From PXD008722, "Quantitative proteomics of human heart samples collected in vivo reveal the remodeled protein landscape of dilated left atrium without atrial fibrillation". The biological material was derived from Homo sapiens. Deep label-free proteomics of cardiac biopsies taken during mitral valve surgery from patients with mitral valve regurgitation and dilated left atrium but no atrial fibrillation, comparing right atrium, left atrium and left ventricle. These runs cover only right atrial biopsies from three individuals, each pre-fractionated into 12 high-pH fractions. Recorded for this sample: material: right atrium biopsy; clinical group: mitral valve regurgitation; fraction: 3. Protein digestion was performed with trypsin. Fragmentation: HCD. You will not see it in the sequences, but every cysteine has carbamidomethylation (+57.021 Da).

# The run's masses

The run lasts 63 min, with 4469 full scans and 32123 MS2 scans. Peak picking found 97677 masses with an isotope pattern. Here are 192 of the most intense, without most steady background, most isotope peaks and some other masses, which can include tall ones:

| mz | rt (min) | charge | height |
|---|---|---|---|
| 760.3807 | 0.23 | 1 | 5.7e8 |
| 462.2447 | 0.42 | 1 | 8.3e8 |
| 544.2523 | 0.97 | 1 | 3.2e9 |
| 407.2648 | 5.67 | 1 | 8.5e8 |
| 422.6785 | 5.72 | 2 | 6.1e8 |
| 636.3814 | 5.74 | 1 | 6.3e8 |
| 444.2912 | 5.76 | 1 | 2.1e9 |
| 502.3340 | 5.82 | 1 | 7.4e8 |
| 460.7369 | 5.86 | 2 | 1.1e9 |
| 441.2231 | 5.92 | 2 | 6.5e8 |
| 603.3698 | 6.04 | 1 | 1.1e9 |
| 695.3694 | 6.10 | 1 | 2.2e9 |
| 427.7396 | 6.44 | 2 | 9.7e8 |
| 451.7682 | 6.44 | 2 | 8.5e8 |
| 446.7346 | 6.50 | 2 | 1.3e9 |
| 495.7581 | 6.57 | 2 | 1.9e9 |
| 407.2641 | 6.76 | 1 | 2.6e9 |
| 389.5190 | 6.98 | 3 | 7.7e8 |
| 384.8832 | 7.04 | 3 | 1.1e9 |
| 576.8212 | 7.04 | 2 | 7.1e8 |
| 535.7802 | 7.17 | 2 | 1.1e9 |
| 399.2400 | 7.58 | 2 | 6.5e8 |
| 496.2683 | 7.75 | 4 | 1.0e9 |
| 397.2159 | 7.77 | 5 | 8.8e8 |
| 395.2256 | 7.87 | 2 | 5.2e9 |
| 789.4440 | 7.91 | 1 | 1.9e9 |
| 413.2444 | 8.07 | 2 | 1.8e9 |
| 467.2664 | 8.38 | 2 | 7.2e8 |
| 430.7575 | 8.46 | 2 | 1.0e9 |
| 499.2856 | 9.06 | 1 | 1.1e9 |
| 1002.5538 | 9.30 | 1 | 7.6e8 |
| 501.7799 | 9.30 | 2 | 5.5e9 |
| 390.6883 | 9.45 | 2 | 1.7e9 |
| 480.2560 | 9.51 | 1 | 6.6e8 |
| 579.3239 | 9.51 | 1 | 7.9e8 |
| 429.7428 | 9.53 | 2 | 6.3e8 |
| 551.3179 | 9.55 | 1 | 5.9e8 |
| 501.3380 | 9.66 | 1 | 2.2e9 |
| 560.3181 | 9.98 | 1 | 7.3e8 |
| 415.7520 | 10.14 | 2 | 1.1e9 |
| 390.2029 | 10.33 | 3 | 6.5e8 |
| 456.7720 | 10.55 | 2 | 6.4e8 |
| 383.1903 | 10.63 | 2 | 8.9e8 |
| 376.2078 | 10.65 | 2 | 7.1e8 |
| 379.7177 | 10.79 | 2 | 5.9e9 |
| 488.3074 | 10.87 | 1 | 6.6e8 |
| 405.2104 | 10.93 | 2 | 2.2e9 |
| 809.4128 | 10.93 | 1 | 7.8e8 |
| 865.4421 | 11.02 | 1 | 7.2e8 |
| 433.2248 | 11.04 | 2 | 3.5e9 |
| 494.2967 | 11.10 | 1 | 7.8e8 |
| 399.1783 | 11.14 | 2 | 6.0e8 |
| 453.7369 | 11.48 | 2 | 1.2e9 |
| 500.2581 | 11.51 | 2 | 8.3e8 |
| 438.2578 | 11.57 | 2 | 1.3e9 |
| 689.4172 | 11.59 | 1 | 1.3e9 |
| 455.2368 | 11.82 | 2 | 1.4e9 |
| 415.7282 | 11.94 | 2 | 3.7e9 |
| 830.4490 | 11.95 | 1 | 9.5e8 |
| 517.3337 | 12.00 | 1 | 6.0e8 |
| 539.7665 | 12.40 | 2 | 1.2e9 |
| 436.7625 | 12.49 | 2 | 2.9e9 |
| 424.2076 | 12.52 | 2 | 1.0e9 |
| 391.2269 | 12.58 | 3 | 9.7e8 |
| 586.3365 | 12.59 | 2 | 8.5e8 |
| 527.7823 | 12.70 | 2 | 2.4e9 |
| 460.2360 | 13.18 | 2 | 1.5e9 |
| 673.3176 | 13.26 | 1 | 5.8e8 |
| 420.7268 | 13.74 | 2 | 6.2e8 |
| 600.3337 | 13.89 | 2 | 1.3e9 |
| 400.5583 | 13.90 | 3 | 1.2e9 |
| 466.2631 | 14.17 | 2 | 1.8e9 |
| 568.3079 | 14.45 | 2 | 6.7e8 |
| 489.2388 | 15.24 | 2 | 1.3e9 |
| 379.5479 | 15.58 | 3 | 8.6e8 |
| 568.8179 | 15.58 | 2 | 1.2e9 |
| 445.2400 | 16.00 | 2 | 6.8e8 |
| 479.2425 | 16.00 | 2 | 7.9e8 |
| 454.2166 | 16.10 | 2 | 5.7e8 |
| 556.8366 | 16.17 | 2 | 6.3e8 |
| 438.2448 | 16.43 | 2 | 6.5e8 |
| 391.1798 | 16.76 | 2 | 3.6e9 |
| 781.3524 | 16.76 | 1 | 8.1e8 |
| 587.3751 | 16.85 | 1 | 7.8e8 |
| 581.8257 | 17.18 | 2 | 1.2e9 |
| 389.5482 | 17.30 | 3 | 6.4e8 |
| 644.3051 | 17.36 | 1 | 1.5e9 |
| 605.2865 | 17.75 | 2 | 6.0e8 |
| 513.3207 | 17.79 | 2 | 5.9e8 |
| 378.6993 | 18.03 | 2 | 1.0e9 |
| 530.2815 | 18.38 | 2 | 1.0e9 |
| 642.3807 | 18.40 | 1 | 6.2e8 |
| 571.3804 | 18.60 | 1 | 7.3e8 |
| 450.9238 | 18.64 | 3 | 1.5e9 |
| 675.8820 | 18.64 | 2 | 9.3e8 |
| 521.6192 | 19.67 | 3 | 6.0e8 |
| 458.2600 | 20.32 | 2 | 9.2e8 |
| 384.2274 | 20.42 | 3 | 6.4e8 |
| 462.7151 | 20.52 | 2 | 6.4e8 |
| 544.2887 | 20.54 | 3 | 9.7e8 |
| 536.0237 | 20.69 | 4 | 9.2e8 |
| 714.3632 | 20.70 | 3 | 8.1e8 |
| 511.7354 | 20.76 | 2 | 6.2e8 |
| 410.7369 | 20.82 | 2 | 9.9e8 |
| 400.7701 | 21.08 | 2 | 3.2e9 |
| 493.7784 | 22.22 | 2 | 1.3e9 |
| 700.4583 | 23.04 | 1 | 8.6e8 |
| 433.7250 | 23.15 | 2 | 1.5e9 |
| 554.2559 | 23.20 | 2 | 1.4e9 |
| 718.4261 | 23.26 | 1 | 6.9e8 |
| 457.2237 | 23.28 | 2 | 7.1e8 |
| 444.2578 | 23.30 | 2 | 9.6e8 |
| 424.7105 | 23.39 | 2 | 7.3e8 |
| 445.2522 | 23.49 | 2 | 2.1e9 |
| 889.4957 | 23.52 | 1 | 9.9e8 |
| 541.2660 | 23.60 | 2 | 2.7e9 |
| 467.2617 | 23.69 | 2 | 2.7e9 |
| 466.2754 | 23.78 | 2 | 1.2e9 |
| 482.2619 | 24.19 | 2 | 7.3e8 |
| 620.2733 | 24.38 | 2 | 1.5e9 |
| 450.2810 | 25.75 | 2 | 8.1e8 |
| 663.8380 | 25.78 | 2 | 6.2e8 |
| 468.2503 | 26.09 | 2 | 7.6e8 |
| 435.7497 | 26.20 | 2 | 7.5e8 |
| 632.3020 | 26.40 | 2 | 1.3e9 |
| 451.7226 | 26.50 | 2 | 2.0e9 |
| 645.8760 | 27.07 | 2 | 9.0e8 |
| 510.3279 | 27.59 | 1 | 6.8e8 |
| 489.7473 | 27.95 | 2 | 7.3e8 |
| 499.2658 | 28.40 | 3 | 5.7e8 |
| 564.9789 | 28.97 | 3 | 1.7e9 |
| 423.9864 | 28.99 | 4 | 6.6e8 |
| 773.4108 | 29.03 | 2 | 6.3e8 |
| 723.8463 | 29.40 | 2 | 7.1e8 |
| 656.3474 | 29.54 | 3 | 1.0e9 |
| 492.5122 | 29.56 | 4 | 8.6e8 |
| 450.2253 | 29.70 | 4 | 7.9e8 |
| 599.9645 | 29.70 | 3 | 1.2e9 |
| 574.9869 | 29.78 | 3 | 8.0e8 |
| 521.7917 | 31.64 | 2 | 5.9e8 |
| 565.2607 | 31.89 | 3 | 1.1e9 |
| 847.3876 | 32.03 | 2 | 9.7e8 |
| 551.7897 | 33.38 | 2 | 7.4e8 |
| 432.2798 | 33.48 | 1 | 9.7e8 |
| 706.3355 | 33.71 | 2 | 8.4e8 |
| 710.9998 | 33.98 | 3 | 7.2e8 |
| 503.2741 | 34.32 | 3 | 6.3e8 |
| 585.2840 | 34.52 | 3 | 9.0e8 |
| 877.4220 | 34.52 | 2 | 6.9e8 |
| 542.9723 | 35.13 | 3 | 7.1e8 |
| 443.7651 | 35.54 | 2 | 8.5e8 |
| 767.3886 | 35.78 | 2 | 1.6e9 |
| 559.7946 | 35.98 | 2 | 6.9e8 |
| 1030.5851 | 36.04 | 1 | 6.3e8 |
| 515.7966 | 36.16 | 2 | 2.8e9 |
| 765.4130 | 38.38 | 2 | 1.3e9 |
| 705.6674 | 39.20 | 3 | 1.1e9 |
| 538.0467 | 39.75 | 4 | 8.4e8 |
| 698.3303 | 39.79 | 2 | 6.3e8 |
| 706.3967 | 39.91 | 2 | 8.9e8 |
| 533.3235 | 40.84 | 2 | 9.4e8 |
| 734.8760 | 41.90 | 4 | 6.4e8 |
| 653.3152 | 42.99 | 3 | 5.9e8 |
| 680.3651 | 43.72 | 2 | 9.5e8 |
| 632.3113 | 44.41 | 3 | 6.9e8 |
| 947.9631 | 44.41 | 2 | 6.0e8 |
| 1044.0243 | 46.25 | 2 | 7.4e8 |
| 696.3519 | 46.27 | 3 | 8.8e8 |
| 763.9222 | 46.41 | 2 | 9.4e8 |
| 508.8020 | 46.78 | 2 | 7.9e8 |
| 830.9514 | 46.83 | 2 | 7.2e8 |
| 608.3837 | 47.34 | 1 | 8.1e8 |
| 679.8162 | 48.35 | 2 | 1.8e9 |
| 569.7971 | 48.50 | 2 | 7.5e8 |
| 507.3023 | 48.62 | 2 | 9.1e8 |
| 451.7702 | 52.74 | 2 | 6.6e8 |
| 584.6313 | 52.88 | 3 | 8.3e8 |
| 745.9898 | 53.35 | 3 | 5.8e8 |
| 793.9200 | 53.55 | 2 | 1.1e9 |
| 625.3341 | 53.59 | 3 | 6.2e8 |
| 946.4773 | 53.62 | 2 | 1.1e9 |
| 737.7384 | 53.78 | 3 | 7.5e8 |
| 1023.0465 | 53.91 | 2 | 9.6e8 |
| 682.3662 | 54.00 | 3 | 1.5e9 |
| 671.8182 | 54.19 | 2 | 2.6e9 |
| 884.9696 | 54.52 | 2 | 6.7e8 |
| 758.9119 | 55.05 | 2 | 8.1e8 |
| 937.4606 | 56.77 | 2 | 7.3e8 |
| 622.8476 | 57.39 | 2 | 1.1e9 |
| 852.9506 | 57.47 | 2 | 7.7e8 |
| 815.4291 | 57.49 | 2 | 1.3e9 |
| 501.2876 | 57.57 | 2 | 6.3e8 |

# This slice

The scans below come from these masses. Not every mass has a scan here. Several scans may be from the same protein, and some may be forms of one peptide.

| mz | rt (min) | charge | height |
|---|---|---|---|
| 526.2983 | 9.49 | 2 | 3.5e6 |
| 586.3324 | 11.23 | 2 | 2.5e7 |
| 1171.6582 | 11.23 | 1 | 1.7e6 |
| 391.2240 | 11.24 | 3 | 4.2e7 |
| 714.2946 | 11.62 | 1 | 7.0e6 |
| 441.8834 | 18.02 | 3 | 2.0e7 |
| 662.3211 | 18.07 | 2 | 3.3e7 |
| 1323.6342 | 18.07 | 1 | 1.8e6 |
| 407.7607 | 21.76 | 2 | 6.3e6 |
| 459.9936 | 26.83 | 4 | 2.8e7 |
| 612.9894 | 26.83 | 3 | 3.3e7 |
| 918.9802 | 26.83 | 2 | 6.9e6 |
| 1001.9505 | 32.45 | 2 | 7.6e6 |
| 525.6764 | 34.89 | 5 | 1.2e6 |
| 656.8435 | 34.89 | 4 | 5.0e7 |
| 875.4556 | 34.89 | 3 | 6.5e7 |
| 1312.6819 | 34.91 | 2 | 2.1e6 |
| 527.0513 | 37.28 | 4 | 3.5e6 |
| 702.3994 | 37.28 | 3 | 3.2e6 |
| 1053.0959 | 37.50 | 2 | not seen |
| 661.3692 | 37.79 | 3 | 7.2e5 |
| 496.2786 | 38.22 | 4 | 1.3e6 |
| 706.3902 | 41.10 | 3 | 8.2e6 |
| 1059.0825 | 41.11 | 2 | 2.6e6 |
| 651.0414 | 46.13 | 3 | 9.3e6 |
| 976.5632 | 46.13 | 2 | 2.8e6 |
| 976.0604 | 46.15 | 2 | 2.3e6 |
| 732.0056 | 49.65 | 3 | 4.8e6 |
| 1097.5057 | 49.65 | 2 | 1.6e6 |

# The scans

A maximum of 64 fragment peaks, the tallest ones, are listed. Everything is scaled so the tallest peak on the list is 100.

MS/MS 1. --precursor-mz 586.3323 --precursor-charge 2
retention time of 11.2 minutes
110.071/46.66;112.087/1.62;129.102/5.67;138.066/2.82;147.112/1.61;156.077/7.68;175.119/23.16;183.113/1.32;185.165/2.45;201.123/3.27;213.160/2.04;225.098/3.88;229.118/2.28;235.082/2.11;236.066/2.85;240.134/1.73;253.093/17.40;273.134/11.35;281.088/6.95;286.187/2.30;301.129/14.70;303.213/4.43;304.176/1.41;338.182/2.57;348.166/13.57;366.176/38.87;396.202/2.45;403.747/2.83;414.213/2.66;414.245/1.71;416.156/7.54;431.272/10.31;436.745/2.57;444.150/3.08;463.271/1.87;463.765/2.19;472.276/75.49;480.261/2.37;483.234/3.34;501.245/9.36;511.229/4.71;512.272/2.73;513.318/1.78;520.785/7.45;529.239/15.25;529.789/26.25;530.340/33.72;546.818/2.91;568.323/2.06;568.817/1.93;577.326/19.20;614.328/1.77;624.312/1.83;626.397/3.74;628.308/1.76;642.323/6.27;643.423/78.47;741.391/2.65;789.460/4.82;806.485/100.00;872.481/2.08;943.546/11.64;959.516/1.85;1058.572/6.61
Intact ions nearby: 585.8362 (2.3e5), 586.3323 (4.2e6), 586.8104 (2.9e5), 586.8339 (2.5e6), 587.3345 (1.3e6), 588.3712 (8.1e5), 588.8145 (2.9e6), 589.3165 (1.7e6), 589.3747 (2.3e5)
Peak assignments: 110.07 is H immonium; 112.09 is R-NH3 immonium; 175.12 is y1; 185.17 is int IV-CO; 201.12 is a2; 213.16 is int IV; 225.10 is int DH-CO; 229.12 is b2; 253.09 is int DH; 273.13 is int HY-CO; 286.19 is y2-NH3; 301.13 is int HY; 303.21 is y2; 338.18 is a3; 348.17 is b3-H2O; 366.18 is b3; 403.75 is y6++; 414.21 is int HYI; 414.25 is y3-NH3; 416.16 is int DHY; 431.27 is y3; 463.77 is y7-NH3++; 472.28 is y7++; 501.25 is a4; 511.23 is b4-H2O; 513.32 is y4-NH3; 520.79 is y8-H2O++; 529.24 is b4; 529.79 is y8++; 530.34 is y4; 577.33 is precursor-H2O++; 614.33 is a5; 624.31 is b5-H2O; 626.40 is y5-NH3; 642.32 is b5; 643.42 is y5; 741.39 is b6; 789.46 is y6-NH3; 806.49 is y6; 943.55 is y7; 1058.57 is y8
Interpretation: IDHYIVQKR
Confidence: high, 99%
Source protein: Titin (TTN, Q8WZ42)

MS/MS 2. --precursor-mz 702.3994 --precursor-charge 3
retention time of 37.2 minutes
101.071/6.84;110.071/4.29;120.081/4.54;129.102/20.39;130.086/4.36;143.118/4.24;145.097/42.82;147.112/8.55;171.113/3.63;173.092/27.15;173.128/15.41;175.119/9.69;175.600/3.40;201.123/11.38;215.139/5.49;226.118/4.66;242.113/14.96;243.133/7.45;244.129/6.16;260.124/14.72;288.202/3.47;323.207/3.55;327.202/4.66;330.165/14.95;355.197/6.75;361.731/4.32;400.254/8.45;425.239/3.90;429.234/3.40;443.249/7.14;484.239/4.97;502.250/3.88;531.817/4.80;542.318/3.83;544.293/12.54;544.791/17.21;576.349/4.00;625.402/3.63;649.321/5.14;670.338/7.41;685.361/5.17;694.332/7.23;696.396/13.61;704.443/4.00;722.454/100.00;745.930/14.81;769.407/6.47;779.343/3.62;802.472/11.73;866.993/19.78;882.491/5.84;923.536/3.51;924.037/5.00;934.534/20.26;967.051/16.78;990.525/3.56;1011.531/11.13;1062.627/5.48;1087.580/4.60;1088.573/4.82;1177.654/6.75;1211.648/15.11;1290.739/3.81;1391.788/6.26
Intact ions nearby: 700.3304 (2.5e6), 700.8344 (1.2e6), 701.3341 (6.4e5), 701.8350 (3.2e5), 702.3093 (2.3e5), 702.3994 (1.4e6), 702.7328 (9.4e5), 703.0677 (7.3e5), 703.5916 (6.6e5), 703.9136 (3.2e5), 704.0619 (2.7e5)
Peak assignments: 129.10 is y1-H2O; 130.09 is y1-NH3; 145.10 is a2; 147.11 is y1; 173.09 is b2; 173.13 is int SI-CO; 201.12 is int SI; 215.14 is int TL; 242.11 is b3-H2O; 243.13 is int IE; 244.13 is int DK; 260.12 is b3; 323.21 is int PPK; 330.17 is int SIE; 355.20 is b4-H2O; 361.73 is y7++; 400.25 is y4; 429.23 is int VTLD; 443.25 is int SIEI; 484.24 is b5-H2O; 502.25 is b5; 531.82 is y10++; 576.35 is int PPKGPV; 625.40 is y6; 696.40 is y13++; 722.45 is y7; 745.93 is y14++; 802.47 is y15++; 866.99 is y16++; 923.54 is y17++; 924.04 is y17++ iso1; 934.53 is y9; 967.05 is y18++; 1062.63 is y10; 1177.65 is y11; 1290.74 is y12; 1391.79 is y13
Interpretation: TASIEIVTLDKPDPPKGPVK
Confidence: high, 99%
Source protein: Titin (TTN, Q8WZ42)

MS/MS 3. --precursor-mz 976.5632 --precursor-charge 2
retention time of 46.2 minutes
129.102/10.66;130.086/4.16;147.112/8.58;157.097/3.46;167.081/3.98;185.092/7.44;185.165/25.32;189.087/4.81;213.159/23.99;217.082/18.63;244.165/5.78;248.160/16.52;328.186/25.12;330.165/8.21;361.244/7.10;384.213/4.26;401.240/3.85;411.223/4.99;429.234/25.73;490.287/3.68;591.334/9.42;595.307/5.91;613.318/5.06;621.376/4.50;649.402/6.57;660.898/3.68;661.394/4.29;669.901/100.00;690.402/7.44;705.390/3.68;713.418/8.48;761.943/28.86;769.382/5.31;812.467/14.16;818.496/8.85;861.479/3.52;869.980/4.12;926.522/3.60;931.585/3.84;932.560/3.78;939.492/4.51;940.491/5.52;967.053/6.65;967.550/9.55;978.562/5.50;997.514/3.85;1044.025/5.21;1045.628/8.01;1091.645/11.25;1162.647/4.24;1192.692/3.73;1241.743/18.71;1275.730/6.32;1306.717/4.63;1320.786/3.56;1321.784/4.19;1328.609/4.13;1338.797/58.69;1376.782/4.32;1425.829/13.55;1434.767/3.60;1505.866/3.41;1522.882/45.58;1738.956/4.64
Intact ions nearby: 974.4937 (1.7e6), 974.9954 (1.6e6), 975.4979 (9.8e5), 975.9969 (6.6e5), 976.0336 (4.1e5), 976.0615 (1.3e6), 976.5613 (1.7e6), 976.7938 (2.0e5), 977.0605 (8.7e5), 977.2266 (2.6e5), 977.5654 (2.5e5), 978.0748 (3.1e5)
Peak assignments: 129.10 is y1-H2O; 130.09 is y1-NH3; 147.11 is y1; 157.10 is int PS-CO; 167.08 is int PS-H2O; 185.09 is int PS; 185.17 is a2; 189.09 is int DT-CO; 213.16 is b2; 217.08 is int DT; 248.16 is y2; 328.19 is b3; 330.17 is int LDT; 361.24 is y3; 401.24 is a4; 411.22 is b4-H2O; 429.23 is b4; 490.29 is y4; 591.33 is y5; 595.31 is b6-H2O; 613.32 is b6; 621.38 is y11++; 649.40 is int PPVNLK; 660.90 is y12-H2O++; 661.39 is y12-NH3++; 669.90 is y12++; 690.40 is y6; 713.42 is y13++; 761.94 is y14++; 812.47 is y15++; 818.50 is y7; 869.98 is y16++; 926.52 is y17++; 931.59 is y8; 967.05 is precursor-H2O++; 967.55 is precursor-NH3++; 1045.63 is y9; 1241.74 is y11; 1320.79 is y12-H2O; 1321.78 is y12-H2O iso1; 1338.80 is y12; 1425.83 is y13; 1505.87 is y14-NH3; 1522.88 is y14; 1738.96 is y16
Interpretation: VLDTPSPPVNLKVTEITK as its M+1 isotope
Confidence: high, 99%
Source protein: Titin (TTN, Q8WZ42)

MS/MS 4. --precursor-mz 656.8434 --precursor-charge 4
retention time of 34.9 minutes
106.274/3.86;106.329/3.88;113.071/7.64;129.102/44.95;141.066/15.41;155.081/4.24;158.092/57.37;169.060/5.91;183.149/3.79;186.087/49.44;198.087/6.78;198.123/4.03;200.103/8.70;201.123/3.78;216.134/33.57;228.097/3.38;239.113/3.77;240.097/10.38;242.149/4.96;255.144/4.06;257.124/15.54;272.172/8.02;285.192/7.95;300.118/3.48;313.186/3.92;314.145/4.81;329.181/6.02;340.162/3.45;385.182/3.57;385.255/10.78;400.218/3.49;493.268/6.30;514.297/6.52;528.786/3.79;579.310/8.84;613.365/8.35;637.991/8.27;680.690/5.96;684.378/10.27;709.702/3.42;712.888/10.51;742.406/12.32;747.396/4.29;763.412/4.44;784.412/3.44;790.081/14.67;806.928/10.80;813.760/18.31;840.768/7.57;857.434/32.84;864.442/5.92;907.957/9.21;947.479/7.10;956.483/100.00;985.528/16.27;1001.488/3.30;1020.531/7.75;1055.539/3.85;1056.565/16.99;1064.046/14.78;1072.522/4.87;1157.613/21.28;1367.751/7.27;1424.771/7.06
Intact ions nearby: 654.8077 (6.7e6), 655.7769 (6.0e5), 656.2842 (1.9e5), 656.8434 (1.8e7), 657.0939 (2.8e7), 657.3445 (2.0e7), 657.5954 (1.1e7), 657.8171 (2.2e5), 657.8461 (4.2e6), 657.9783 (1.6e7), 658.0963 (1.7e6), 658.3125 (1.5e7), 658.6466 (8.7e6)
Peak assignments: 155.08 is int GP; 158.09 is a2; 169.06 is b2-NH3; 186.09 is b2; 198.12 is int SK-H2O; 200.10 is int AAG; 201.12 is int IS; 216.13 is int SK; 239.11 is b3-H2O; 240.10 is b3-NH3; 242.15 is int GAI; 255.14 is y2-NH3; 257.12 is b3; 272.17 is y2; 300.12 is int PSD; 313.19 is int SKP; 314.15 is b4; 329.18 is y8+++; 385.18 is b5; 385.26 is y3; 400.22 is int SKPS; 493.27 is y8++; 514.30 is y4; 528.79 is y9++; 579.31 is y10++; 613.37 is y5; 637.99 is y18+++; 680.69 is y19+++; 684.38 is y12++; 709.70 is y20+++; 712.89 is y13++; 742.41 is y6; 747.40 is y21+++; 763.41 is y14++; 790.08 is y23+++; 806.93 is y15++; 813.76 is y24+++; 857.43 is y7; 864.44 is y16++; 907.96 is y17++; 947.48 is y18-H2O++; 956.48 is y18++; 985.53 is y8; 1020.53 is y19++; 1055.54 is y20-NH3++; 1056.57 is y9; 1064.05 is y20++; 1157.61 is y10; 1367.75 is y12; 1424.77 is y13
Interpretation: NAAGAISKPSDSTGPITAKDEVELPR
Confidence: high, 99%
Source protein: Titin (TTN, Q8WZ42)

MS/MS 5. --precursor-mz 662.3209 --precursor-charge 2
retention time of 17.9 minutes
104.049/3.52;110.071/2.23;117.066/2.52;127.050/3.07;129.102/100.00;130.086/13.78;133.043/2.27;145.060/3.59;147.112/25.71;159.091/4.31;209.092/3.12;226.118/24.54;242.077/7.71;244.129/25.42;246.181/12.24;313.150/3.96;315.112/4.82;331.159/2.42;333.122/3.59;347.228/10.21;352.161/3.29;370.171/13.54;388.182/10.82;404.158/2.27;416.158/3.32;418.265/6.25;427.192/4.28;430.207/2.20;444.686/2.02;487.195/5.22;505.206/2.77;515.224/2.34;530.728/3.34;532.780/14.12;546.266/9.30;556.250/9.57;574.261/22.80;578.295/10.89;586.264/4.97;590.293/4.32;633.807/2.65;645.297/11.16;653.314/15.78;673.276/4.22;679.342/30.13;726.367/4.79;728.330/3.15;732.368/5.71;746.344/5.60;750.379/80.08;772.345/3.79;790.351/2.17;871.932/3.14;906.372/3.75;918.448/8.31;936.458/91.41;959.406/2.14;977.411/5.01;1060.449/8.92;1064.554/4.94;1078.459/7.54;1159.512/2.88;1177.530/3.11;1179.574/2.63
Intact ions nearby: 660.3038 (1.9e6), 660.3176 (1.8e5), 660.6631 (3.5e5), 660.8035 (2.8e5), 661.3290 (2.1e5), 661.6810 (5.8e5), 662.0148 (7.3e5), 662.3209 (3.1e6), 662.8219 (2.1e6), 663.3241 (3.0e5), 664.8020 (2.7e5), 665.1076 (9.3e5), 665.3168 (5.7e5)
Peak assignments: 117.07 is a2; 127.05 is b2-H2O; 129.10 is y1-H2O; 130.09 is y1-NH3; 133.04 is C(cam) immonium; 145.06 is b2; 147.11 is y1; 159.09 is W immonium; 242.08 is b3-H2O; 244.13 is int DK; 246.18 is y2; 313.15 is int SDK-H2O; 315.11 is int ATC-H2O; 331.16 is int SDK; 333.12 is int ATC; 347.23 is y3; 370.17 is b4-H2O; 388.18 is b4; 404.16 is int ATCA; 418.27 is y4; 430.21 is int DKW; 444.69 is b8-H2O++; 530.73 is b10-H2O++; 532.78 is y9++; 546.27 is a5; 556.25 is b5-H2O; 574.26 is b5; 578.30 is y5; 590.29 is y10++; 633.81 is y11++; 645.30 is b6; 653.31 is precursor-H2O++; 679.34 is y6; 728.33 is b7-H2O; 732.37 is y7-H2O; 746.34 is b7; 750.38 is y7; 906.37 is b8; 918.45 is y8-H2O; 936.46 is y8; 959.41 is b9-H2O; 977.41 is b9; 1060.45 is b10-H2O; 1064.55 is y9; 1078.46 is b10; 1159.51 is b11-H2O; 1177.53 is b11; 1179.57 is y10
Interpretation: GSDKWATCATVK
Confidence: high, 99%
Source protein: Titin (TTN, Q8WZ42)

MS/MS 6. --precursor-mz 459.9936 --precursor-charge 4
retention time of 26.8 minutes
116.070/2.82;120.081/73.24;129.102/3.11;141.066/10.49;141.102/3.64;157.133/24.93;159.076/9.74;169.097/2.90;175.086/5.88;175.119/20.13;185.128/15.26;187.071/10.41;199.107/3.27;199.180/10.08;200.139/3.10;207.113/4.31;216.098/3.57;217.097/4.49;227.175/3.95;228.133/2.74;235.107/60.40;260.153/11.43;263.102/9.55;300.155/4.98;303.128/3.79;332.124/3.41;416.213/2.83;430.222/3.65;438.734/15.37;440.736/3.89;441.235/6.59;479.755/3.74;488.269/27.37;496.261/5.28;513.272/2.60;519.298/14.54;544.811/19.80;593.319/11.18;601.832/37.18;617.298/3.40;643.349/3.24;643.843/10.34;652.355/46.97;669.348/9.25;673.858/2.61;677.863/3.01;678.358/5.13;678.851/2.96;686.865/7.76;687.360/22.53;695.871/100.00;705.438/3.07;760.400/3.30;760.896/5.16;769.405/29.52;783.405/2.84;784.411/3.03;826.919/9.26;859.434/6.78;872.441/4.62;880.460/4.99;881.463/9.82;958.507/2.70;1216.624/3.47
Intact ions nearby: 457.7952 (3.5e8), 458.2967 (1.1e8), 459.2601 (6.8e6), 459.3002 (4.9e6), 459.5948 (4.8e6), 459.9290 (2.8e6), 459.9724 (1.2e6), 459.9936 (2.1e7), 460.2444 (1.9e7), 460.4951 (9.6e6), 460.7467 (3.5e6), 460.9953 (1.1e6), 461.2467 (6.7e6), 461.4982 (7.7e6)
Peak assignments: 120.08 is F immonium; 157.13 is a2; 159.08 is int AD-CO; 175.12 is y1; 185.13 is b2; 187.07 is int AD; 200.14 is int NL-CO; 207.11 is int FS-CO; 216.10 is int TN; 217.10 is int FS-H2O; 228.13 is int NL; 235.11 is int FS; 260.15 is y4++; 263.10 is int DF; 300.16 is b3; 303.13 is int STN; 416.21 is int STNL; 430.22 is y7-NH3++; 438.73 is y7++; 479.76 is y8-NH3++; 488.27 is y8++; 513.27 is y13+++; 519.30 is y4; 544.81 is y9++; 593.32 is b11-H2O++; 601.83 is y10++; 643.35 is y11-H2O++; 643.84 is y11-NH3++; 652.36 is y11++; 686.87 is y12-H2O++; 687.36 is y12-NH3++; 695.87 is y12++; 760.40 is y13-H2O++; 760.90 is y13-NH3++; 769.41 is y13++; 826.92 is y14++; 859.43 is y7-NH3; 958.51 is y8-NH3
Interpretation: IADFSTNLVNKDSTRR
Confidence: high, 99%
Source protein: Titin (TTN, Q8WZ42)

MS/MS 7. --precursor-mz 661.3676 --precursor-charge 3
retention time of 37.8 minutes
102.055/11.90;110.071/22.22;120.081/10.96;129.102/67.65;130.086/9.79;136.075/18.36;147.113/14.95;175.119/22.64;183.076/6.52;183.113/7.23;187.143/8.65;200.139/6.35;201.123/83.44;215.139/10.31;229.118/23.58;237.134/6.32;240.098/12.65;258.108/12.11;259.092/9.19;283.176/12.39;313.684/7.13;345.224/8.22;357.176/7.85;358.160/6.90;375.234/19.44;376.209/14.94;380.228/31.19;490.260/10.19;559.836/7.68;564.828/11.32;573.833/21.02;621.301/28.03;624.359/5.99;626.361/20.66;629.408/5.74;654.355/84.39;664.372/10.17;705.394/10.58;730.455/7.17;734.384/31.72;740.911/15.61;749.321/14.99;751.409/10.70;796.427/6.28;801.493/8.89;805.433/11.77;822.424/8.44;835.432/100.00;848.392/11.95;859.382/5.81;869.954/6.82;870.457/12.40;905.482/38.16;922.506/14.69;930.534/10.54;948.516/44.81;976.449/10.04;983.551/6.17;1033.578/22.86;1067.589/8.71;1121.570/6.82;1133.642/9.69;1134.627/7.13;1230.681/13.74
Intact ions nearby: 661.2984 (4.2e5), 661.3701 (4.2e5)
Peak assignments: 102.06 is E immonium; 175.12 is y1; 183.11 is int VT-H2O; 187.14 is int IT-CO; 201.12 is int VT; 215.14 is int IT; 283.18 is int PGK; 375.23 is y3; 376.21 is b7++; 380.23 is int PPGK; 490.26 is y4; 564.83 is b11-H2O++; 573.83 is b11++; 621.30 is y5; 624.36 is b12++; 626.36 is a6; 654.36 is b6; 664.37 is y12++; 734.38 is y6; 751.41 is b7; 835.43 is y7; 905.48 is b9; 948.52 is y8; 1033.58 is b10; 1133.64 is y10; 1230.68 is y11
Interpretation: ASERPLPPGKITLMDVTR as its M+1 isotope
Confidence: high, 99%
Source protein: Titin (TTN, Q8WZ42)

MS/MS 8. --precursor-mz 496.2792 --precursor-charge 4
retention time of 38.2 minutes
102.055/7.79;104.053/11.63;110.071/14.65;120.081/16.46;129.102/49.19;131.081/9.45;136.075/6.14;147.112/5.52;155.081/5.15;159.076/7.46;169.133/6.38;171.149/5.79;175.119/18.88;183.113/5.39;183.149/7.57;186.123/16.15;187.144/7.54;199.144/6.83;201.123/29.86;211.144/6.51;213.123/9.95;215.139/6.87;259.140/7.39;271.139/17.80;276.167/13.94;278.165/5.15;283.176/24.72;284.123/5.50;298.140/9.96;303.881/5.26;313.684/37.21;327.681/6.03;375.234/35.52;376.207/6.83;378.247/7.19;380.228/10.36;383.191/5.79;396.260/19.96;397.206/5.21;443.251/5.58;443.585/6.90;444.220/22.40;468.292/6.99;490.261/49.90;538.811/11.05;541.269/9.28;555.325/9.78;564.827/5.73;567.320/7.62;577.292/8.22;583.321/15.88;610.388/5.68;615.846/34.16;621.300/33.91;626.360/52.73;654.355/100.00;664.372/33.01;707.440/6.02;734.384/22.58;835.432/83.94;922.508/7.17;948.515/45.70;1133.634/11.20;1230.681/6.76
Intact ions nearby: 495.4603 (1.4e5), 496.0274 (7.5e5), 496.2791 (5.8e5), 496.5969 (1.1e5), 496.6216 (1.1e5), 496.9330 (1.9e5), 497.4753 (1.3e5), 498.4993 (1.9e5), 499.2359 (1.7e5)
Peak assignments: 102.06 is E immonium; 104.05 is M immonium; 131.08 is a2; 155.08 is int PG; 159.08 is b2; 175.12 is y1; 183.11 is int VT-H2O; 183.15 is int PL-CO; 186.12 is int GK; 187.14 is int IT-CO; 201.12 is int VT; 211.14 is int PL; 215.14 is int IT; 259.14 is y2-NH3; 271.14 is b5++; 276.17 is y2; 283.18 is int PGK; 327.68 is b6++; 375.23 is y3; 376.21 is b7++; 380.23 is int PPGK; 396.26 is int PGKI; 443.25 is y12+++; 443.59 is y12+++ iso1; 444.22 is b4; 490.26 is y4; 538.81 is y9++; 541.27 is b5; 564.83 is b11-H2O++; 567.32 is y10++; 610.39 is int PGKITL; 615.85 is y11++; 621.30 is y5; 626.36 is a6; 654.36 is b6; 664.37 is y12++; 734.38 is y6; 835.43 is y7; 948.52 is y8; 1133.63 is y10; 1230.68 is y11
Interpretation: ASERPLPPGKITLMDVTR as its M+1 isotope
Confidence: high, 99%
Source protein: Titin (TTN, Q8WZ42)

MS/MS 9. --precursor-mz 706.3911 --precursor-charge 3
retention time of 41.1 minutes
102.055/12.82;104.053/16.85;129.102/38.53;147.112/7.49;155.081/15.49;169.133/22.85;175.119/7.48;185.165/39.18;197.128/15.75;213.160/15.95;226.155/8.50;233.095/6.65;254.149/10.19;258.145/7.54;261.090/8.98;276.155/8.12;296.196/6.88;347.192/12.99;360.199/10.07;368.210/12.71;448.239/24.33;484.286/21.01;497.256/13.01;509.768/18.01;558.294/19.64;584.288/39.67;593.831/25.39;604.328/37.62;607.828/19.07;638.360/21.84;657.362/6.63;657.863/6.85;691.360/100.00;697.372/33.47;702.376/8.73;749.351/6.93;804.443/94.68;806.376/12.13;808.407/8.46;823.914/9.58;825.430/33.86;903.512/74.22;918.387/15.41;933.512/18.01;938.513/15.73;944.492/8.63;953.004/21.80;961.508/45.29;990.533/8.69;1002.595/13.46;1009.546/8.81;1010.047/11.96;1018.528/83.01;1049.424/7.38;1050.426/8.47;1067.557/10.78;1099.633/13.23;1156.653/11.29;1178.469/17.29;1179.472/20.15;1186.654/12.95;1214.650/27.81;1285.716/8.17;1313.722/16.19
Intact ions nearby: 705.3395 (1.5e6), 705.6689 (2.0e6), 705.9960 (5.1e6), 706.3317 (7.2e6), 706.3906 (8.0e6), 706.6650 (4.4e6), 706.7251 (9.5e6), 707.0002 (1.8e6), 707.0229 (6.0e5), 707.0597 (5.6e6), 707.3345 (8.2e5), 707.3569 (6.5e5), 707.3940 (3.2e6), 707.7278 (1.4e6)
Peak assignments: 102.06 is E immonium; 129.10 is y1-H2O; 147.11 is y1; 155.08 is int PG; 169.13 is int PV-CO; 185.17 is a2; 197.13 is int PV; 213.16 is b2; 254.15 is int GPV; 258.15 is y2-H2O; 276.16 is y2; 296.20 is int PVV; 347.19 is y3; 368.21 is b7++; 448.24 is y4; 484.29 is b4; 509.77 is b10++; 558.29 is b11++; 604.33 is y6; 607.83 is b12++; 638.36 is b6; 657.36 is b13++; 657.86 is b13++ iso1; 691.36 is y7; 804.44 is y8; 903.51 is y9; 933.51 is a9; 953.00 is y19++; 961.51 is b9; 990.53 is a10; 1009.55 is y20++; 1010.05 is y20++ iso1; 1018.53 is b10; 1099.63 is y11; 1156.65 is y12; 1186.65 is a12; 1214.65 is b12; 1285.72 is a13; 1313.72 is b13
Interpretation: VLDRPGPPEGPVVISGVTAEK
Confidence: high, 99%
Source protein: Titin (TTN, Q8WZ42)
Probably co-isolated: KMEGDLNEMEIQLSHANR, 3+, precursor 705.67. Ions: 175.12 is y1; 360.20 is y3; 497.26 is y4; 584.29 is y5; 697.37 is y6; 825.43 is y7; 938.51 is y8; 1067.56 is y9

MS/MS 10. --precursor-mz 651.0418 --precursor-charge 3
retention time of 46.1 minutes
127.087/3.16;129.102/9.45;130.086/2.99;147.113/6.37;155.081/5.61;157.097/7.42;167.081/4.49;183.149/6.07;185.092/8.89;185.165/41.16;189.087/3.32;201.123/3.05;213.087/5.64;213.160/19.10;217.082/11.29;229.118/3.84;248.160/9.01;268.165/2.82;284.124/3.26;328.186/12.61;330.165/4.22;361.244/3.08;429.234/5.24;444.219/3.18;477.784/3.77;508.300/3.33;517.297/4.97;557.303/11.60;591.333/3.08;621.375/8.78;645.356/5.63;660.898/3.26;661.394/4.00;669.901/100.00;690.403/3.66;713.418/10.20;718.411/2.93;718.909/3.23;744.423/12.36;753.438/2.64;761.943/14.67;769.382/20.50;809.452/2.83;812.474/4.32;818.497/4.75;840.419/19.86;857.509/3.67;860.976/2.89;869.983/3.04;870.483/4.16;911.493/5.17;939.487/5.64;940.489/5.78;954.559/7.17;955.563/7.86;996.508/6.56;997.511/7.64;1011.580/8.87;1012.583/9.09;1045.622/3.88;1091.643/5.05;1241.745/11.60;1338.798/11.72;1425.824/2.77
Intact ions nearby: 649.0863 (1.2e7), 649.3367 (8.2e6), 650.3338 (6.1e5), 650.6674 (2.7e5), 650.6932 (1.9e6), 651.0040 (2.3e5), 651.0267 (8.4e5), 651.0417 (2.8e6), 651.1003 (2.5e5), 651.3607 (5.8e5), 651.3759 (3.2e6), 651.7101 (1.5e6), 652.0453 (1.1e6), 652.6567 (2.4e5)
Peak assignments: 129.10 is y1-H2O; 130.09 is y1-NH3; 147.11 is y1; 157.10 is int PS-CO; 167.08 is int PS-H2O; 185.09 is int PS; 185.17 is a2; 189.09 is int DT-CO; 201.12 is int VT; 213.16 is b2; 217.08 is int DT; 229.12 is int LD; 248.16 is y2; 328.19 is b3; 330.17 is int LDT; 361.24 is y3; 429.23 is b4; 591.33 is y5; 621.38 is y11++; 660.90 is y12-H2O++; 661.39 is y12-NH3++; 669.90 is y12++; 690.40 is y6; 713.42 is y13++; 753.44 is y14-NH3++; 761.94 is y14++; 812.47 is y15++; 818.50 is y7; 860.98 is y16-H2O++; 869.98 is y16++; 870.48 is y16++ iso1; 1045.62 is y9; 1241.75 is y11; 1338.80 is y12; 1425.82 is y13
Interpretation: VLDTPSPPVNLKVTEITK
Confidence: high, 99%
Source protein: Titin (TTN, Q8WZ42)

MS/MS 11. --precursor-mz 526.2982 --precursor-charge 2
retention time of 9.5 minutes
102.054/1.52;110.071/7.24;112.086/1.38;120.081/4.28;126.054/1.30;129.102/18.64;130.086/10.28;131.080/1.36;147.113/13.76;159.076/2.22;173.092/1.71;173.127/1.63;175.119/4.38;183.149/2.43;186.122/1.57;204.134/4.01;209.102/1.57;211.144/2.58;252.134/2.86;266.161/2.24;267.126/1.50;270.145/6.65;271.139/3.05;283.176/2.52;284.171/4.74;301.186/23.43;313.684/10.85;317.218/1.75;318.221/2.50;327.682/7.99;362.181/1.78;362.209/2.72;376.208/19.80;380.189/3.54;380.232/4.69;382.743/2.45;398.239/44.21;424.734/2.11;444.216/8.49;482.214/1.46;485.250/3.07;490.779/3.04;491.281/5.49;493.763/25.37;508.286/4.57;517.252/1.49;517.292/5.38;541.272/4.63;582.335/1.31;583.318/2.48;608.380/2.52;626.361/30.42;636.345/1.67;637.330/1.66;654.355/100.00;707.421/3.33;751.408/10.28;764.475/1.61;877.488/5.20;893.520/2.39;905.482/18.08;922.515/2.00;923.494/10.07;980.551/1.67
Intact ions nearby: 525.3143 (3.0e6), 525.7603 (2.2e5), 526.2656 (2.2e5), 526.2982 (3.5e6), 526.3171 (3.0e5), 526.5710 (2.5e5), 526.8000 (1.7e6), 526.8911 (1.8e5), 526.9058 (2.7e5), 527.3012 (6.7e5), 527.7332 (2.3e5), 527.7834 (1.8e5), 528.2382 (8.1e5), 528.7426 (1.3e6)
Peak assignments: 102.05 is E immonium; 112.09 is R-NH3 immonium; 129.10 is y1-H2O; 130.09 is y1-NH3; 131.08 is a2; 147.11 is y1; 159.08 is b2; 183.15 is int PL-CO; 186.12 is y2-H2O; 204.13 is y2; 211.14 is int PL; 252.13 is int PPG; 271.14 is b5++; 283.18 is y3-H2O; 301.19 is y3; 327.68 is b6++; 376.21 is b7++; 380.23 is y4-H2O; 382.74 is y7++; 398.24 is y4; 424.73 is b8++; 444.22 is b4; 490.78 is y9++; 517.29 is precursor-H2O++; 541.27 is b5; 608.38 is y6; 626.36 is a6; 636.35 is b6-H2O; 637.33 is b6-NH3; 654.36 is b6; 751.41 is b7; 764.48 is y7; 877.49 is a9; 893.52 is y8; 905.48 is b9; 980.55 is y9
Interpretation: ASERPLPPGK
Confidence: high, 99%
Source protein: Titin (TTN, Q8WZ42)

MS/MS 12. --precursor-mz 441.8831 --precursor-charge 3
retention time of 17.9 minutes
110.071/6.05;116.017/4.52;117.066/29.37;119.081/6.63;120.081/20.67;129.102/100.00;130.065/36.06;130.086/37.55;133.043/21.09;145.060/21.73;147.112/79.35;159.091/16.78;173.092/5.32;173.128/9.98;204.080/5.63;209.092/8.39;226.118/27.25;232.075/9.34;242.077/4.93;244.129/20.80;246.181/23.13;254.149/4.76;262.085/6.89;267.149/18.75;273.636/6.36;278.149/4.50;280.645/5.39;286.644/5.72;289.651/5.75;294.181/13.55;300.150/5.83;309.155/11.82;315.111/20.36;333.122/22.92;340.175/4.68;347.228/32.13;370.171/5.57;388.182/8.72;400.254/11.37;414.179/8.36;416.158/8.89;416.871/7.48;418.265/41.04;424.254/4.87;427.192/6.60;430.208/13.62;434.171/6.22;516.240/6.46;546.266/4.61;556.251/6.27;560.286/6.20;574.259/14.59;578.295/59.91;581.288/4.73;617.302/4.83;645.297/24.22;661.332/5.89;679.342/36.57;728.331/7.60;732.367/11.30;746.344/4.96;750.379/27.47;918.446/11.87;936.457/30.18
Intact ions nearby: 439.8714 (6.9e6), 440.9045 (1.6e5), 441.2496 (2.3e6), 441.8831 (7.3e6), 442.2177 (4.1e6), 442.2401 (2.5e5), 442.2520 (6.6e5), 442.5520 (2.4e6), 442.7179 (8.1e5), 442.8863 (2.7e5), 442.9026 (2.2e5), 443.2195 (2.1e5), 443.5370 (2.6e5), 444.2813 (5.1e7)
Same neutral mass as scan 5, in a different charge state and at about the same time. Recurring here: that scan's y1, y2, y3, y4, y5, y6, y7 and y8.
Peak assignments: 117.07 is a2; 129.10 is y1-H2O; 130.09 is y1-NH3; 133.04 is C(cam) immonium; 145.06 is b2; 147.11 is y1; 159.09 is W immonium; 173.09 is int AT; 204.08 is int CA-CO; 232.08 is int CA; 242.08 is b3-H2O; 244.13 is int DK; 246.18 is y2; 262.09 is int TC; 280.65 is y5-H2O++; 289.65 is y5++; 315.11 is int ATC-H2O; 333.12 is int ATC; 340.18 is y6++; 347.23 is y3; 370.17 is b4-H2O; 388.18 is b4; 400.25 is y4-H2O; 418.27 is y4; 430.21 is int DKW; 434.17 is int TCAT; 546.27 is a5; 556.25 is b5-H2O; 560.29 is y5-H2O; 574.26 is b5; 578.30 is y5; 581.29 is y10-H2O++; 617.30 is a6; 645.30 is b6; 661.33 is y6-H2O; 679.34 is y6; 728.33 is b7-H2O; 732.37 is y7-H2O; 746.34 is b7; 750.38 is y7; 918.45 is y8-H2O; 936.46 is y8
Interpretation: GSDKWATCATVK
Confidence: high, 99%
Source protein: Titin (TTN, Q8WZ42)

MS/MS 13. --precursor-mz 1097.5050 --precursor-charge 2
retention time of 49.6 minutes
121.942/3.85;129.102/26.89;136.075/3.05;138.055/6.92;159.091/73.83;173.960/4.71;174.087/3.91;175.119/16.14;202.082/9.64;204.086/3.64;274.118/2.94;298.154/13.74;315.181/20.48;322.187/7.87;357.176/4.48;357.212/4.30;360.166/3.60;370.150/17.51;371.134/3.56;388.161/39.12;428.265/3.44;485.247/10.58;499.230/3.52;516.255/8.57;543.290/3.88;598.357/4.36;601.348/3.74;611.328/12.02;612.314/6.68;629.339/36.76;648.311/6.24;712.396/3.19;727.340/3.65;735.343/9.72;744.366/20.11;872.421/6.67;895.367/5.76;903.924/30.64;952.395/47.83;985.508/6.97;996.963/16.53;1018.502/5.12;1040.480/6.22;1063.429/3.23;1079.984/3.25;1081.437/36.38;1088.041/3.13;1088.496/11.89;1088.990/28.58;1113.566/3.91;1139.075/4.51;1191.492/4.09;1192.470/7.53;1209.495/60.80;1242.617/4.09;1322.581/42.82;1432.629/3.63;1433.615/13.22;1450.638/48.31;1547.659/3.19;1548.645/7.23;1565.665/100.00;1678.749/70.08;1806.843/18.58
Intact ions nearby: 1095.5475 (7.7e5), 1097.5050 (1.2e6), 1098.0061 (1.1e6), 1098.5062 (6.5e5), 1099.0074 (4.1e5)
Peak assignments: 136.08 is Y immonium; 159.09 is W immonium; 174.09 is a2; 175.12 is y1; 202.08 is b2; 274.12 is int SW; 315.18 is int WK; 322.19 is y2; 357.18 is int IDQ; 357.21 is int KID; 360.17 is a3; 370.15 is b3-H2O; 371.13 is b3-NH3; 388.16 is b3; 428.27 is int WKI; 485.25 is y3; 499.23 is b4-NH3; 516.26 is b4; 543.29 is int WKID; 601.35 is a5; 611.33 is b5-H2O; 612.31 is b5-NH3; 629.34 is b5; 648.31 is y4; 727.34 is b6-NH3; 735.34 is y5; 744.37 is b6; 872.42 is b7; 895.37 is y6; 903.92 is y14++; 952.40 is y7; 985.51 is b8; 996.96 is y15++; 1040.48 is y16++; 1063.43 is y8-H2O; 1081.44 is y8; 1088.50 is precursor-H2O++; 1088.99 is precursor-NH3++; 1113.57 is b9; 1191.49 is y9-H2O; 1192.47 is y9-NH3; 1209.50 is y9; 1242.62 is b10; 1322.58 is y10; 1432.63 is y11-H2O; 1433.62 is y11-NH3; 1450.64 is y11; 1547.66 is y12-H2O; 1548.65 is y12-NH3; 1565.67 is y12; 1678.75 is y13; 1806.84 is y14
Interpretation: NSWKIDQLQEGCSYYFR
Confidence: high, 99%
Source protein: Titin (TTN, Q8WZ42)

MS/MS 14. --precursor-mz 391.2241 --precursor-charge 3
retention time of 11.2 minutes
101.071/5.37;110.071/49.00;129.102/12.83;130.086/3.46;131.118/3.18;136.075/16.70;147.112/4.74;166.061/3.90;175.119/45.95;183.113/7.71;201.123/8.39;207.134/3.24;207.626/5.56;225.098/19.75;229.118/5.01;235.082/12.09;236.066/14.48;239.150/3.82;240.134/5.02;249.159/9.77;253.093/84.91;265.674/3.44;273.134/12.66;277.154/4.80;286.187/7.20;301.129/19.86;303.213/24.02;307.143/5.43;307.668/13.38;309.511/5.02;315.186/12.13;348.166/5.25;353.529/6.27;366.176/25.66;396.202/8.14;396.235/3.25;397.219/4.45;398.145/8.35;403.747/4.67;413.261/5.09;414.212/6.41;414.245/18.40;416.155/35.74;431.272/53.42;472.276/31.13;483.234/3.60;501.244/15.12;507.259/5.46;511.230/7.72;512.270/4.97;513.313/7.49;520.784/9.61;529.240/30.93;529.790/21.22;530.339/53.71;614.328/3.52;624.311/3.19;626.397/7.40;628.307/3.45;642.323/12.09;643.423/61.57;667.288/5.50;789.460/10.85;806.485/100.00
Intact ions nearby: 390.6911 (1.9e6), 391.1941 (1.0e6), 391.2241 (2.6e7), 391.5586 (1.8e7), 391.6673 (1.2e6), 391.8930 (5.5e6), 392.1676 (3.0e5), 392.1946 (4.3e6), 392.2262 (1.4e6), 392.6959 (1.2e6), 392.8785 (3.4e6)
The same neutral mass as scan 1, in a different charge state and at about the same time. The peaks in common include that scan's y2, y3, y4, y5, y6, y6++, y7++ and y8++.
Peak assignments: 101.07 is Q immonium; 110.07 is H immonium; 136.08 is Y immonium; 175.12 is y1; 201.12 is a2; 207.63 is y3-NH3++; 225.10 is int DH-CO; 229.12 is b2; 249.16 is int YI-CO; 253.09 is int DH; 265.67 is y4++; 273.13 is int HY-CO; 277.15 is int YI; 286.19 is y2-NH3; 301.13 is int HY; 303.21 is y2; 315.19 is y7+++; 348.17 is b3-H2O; 353.53 is y8+++; 366.18 is b3; 403.75 is y6++; 413.26 is y3-H2O; 414.21 is int HYI; 414.25 is y3-NH3; 416.16 is int DHY; 431.27 is y3; 472.28 is y7++; 501.24 is a4; 511.23 is b4-H2O; 513.31 is y4-NH3; 520.78 is y8-H2O++; 529.24 is b4; 529.79 is y8++; 530.34 is y4; 614.33 is a5; 624.31 is b5-H2O; 626.40 is y5-NH3; 642.32 is b5; 643.42 is y5; 789.46 is y6-NH3; 806.49 is y6
Interpretation: IDHYIVQKR
Confidence: high, 99%
Source protein: Titin (TTN, Q8WZ42)

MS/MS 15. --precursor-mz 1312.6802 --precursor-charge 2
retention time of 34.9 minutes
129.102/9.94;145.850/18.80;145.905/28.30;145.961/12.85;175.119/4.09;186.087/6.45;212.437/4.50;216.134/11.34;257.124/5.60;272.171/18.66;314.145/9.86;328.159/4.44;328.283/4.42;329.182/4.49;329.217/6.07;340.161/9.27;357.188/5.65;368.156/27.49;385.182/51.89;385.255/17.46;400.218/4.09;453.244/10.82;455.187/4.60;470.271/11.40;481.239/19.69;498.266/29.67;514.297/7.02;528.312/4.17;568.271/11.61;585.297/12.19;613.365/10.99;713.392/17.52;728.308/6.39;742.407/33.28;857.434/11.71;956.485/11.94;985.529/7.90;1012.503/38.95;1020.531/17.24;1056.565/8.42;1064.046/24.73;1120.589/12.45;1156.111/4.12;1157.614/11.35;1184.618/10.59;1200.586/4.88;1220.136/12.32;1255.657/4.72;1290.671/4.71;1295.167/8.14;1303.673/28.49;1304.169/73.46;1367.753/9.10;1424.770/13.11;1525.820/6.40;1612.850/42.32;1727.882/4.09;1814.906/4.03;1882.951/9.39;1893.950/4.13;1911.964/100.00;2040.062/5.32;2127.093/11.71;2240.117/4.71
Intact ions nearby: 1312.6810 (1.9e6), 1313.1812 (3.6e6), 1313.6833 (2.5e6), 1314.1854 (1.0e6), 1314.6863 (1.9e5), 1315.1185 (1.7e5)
Same neutral mass as scan 4, at another charge and at about the same time. The peaks in common include that scan's y8, y9, y10, y12, y13, y18++, y19++ and y20++.
Peak assignments: 175.12 is y1; 186.09 is b2; 216.13 is int SK; 257.12 is b3; 272.17 is y2; 314.15 is b4; 329.18 is int GAIS; 329.22 is int ISK; 357.19 is a5; 368.16 is b5-NH3; 385.18 is b5; 385.26 is y3; 400.22 is int SKPS; 470.27 is a6; 481.24 is b6-NH3; 498.27 is b6; 514.30 is y4; 568.27 is b7-NH3; 585.30 is b7; 613.37 is y5; 713.39 is b8; 742.41 is y6; 857.43 is y7; 956.49 is y18++; 985.53 is y8; 1012.50 is b11; 1020.53 is y19++; 1056.57 is y9; 1064.05 is y20++; 1120.59 is y21++; 1156.11 is y22++; 1157.61 is y10; 1184.62 is y23++; 1200.59 is b13; 1220.14 is y24++; 1255.66 is y25++; 1303.67 is precursor-H2O++; 1304.17 is precursor-NH3++; 1367.75 is y12; 1424.77 is y13; 1525.82 is y14; 1612.85 is y15; 1727.88 is y16; 1814.91 is y17; 1882.95 is b20; 1893.95 is y18-H2O; 1911.96 is y18; 2040.06 is y19; 2127.09 is y20; 2240.12 is b23
Interpretation: NAAGAISKPSDSTGPITAKDEVELPR
Confidence: high, 99%
Source protein: Titin (TTN, Q8WZ42)

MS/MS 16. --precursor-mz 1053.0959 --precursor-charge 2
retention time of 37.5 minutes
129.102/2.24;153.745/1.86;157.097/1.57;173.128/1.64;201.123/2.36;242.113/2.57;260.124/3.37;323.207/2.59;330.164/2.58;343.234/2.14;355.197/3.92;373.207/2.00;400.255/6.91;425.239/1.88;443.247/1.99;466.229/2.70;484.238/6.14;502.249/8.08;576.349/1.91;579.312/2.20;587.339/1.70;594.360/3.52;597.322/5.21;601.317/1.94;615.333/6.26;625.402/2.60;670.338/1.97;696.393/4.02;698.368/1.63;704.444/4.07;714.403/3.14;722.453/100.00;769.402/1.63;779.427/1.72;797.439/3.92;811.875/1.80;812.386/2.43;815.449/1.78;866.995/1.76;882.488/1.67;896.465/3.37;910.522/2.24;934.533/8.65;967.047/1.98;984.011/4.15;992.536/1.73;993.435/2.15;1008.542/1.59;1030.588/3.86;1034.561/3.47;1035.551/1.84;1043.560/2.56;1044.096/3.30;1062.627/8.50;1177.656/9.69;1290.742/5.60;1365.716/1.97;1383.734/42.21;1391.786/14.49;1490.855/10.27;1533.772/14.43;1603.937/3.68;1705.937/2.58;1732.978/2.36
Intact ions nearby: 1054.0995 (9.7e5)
The same neutral mass as scan 2, in a different charge state and at about the same time. The peaks in common include scan 2's y9, y10, y11, y12, y13, y13++, y16++ and y18++.
Peak assignments: 129.10 is y1-H2O; 173.13 is int SI-CO; 201.12 is int SI; 242.11 is b3-H2O; 260.12 is b3; 323.21 is int PPK; 330.16 is int SIE; 343.23 is y3; 355.20 is b4-H2O; 373.21 is b4; 400.26 is y4; 443.25 is int SIEI; 484.24 is b5-H2O; 502.25 is b5; 576.35 is int PPKGPV; 587.34 is a6; 597.32 is b6-H2O; 615.33 is b6; 625.40 is y6; 696.39 is y13++; 714.40 is b7; 722.45 is y7; 797.44 is b8-H2O; 815.45 is b8; 867.00 is y16++; 910.52 is b9-H2O; 934.53 is y9; 967.05 is y18++; 1043.56 is b10; 1044.10 is precursor-H2O++; 1062.63 is y10; 1177.66 is y11; 1290.74 is y12; 1365.72 is b13-H2O; 1383.73 is b13; 1391.79 is y13; 1490.86 is y14; 1603.94 is y15; 1705.94 is b16; 1732.98 is y16
Interpretation: TASIEIVTLDKPDPPKGPVK
Confidence: high, 99%
Source protein: Titin (TTN, Q8WZ42)

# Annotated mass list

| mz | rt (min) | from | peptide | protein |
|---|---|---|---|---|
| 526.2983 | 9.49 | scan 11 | ASERPLPPGK | TTN |
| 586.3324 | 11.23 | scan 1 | IDHYIVQKR | TTN |
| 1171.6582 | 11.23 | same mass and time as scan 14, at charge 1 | IDHYIVQKR | TTN |
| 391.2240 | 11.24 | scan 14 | IDHYIVQKR | TTN |
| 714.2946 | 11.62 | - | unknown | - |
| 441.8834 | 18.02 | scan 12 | GSDKWATCATVK | TTN |
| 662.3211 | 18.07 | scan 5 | GSDKWATCATVK | TTN |
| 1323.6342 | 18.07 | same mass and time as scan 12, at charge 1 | GSDKWATCATVK | TTN |
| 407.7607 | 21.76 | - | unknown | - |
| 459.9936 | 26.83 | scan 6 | IADFSTNLVNKDSTRR | TTN |
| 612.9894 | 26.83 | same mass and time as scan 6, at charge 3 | IADFSTNLVNKDSTRR | TTN |
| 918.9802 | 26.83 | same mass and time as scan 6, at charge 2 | IADFSTNLVNKDSTRR | TTN |
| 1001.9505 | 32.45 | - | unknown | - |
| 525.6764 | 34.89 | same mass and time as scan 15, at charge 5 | NAAGAISKPSDSTGPITAKDEVELPR | TTN |
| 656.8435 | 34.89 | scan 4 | NAAGAISKPSDSTGPITAKDEVELPR | TTN |
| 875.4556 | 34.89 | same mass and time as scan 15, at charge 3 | NAAGAISKPSDSTGPITAKDEVELPR | TTN |
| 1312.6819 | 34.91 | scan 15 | NAAGAISKPSDSTGPITAKDEVELPR | TTN |
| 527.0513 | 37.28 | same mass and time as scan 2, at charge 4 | TASIEIVTLDKPDPPKGPVK | TTN |
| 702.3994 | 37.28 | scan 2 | TASIEIVTLDKPDPPKGPVK | TTN |
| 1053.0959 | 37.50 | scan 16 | TASIEIVTLDKPDPPKGPVK | TTN |
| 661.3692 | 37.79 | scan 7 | ASERPLPPGKITLMDVTR as its M+1 isotope | TTN |
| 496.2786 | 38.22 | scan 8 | ASERPLPPGKITLMDVTR as its M+1 isotope | TTN |
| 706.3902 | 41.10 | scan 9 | VLDRPGPPEGPVVISGVTAEK | TTN |
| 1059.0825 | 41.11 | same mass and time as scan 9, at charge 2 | VLDRPGPPEGPVVISGVTAEK | TTN |
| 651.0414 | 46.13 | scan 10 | VLDTPSPPVNLKVTEITK | TTN |
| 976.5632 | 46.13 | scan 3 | VLDTPSPPVNLKVTEITK as its M+1 isotope | TTN |
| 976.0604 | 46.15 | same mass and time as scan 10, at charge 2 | VLDTPSPPVNLKVTEITK | TTN |
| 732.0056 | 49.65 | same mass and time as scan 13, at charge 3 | NSWKIDQLQEGCSYYFR | TTN |
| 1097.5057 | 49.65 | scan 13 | NSWKIDQLQEGCSYYFR | TTN |

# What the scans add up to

- Scans 1, 2, 3, 4, 5, 6, 7, 8, 9, 10, 11, 12, 13, 14, 15 and 16: 10 peptides of Titin (TTN, Q8WZ42). These scans cover residues 22439-22454, 22514-22522, 22972-22989, 23018-23029, 23560-23580, 23957-23974, 24017-24033, 24239-24258 and 24526-24551 of its 34350 residues.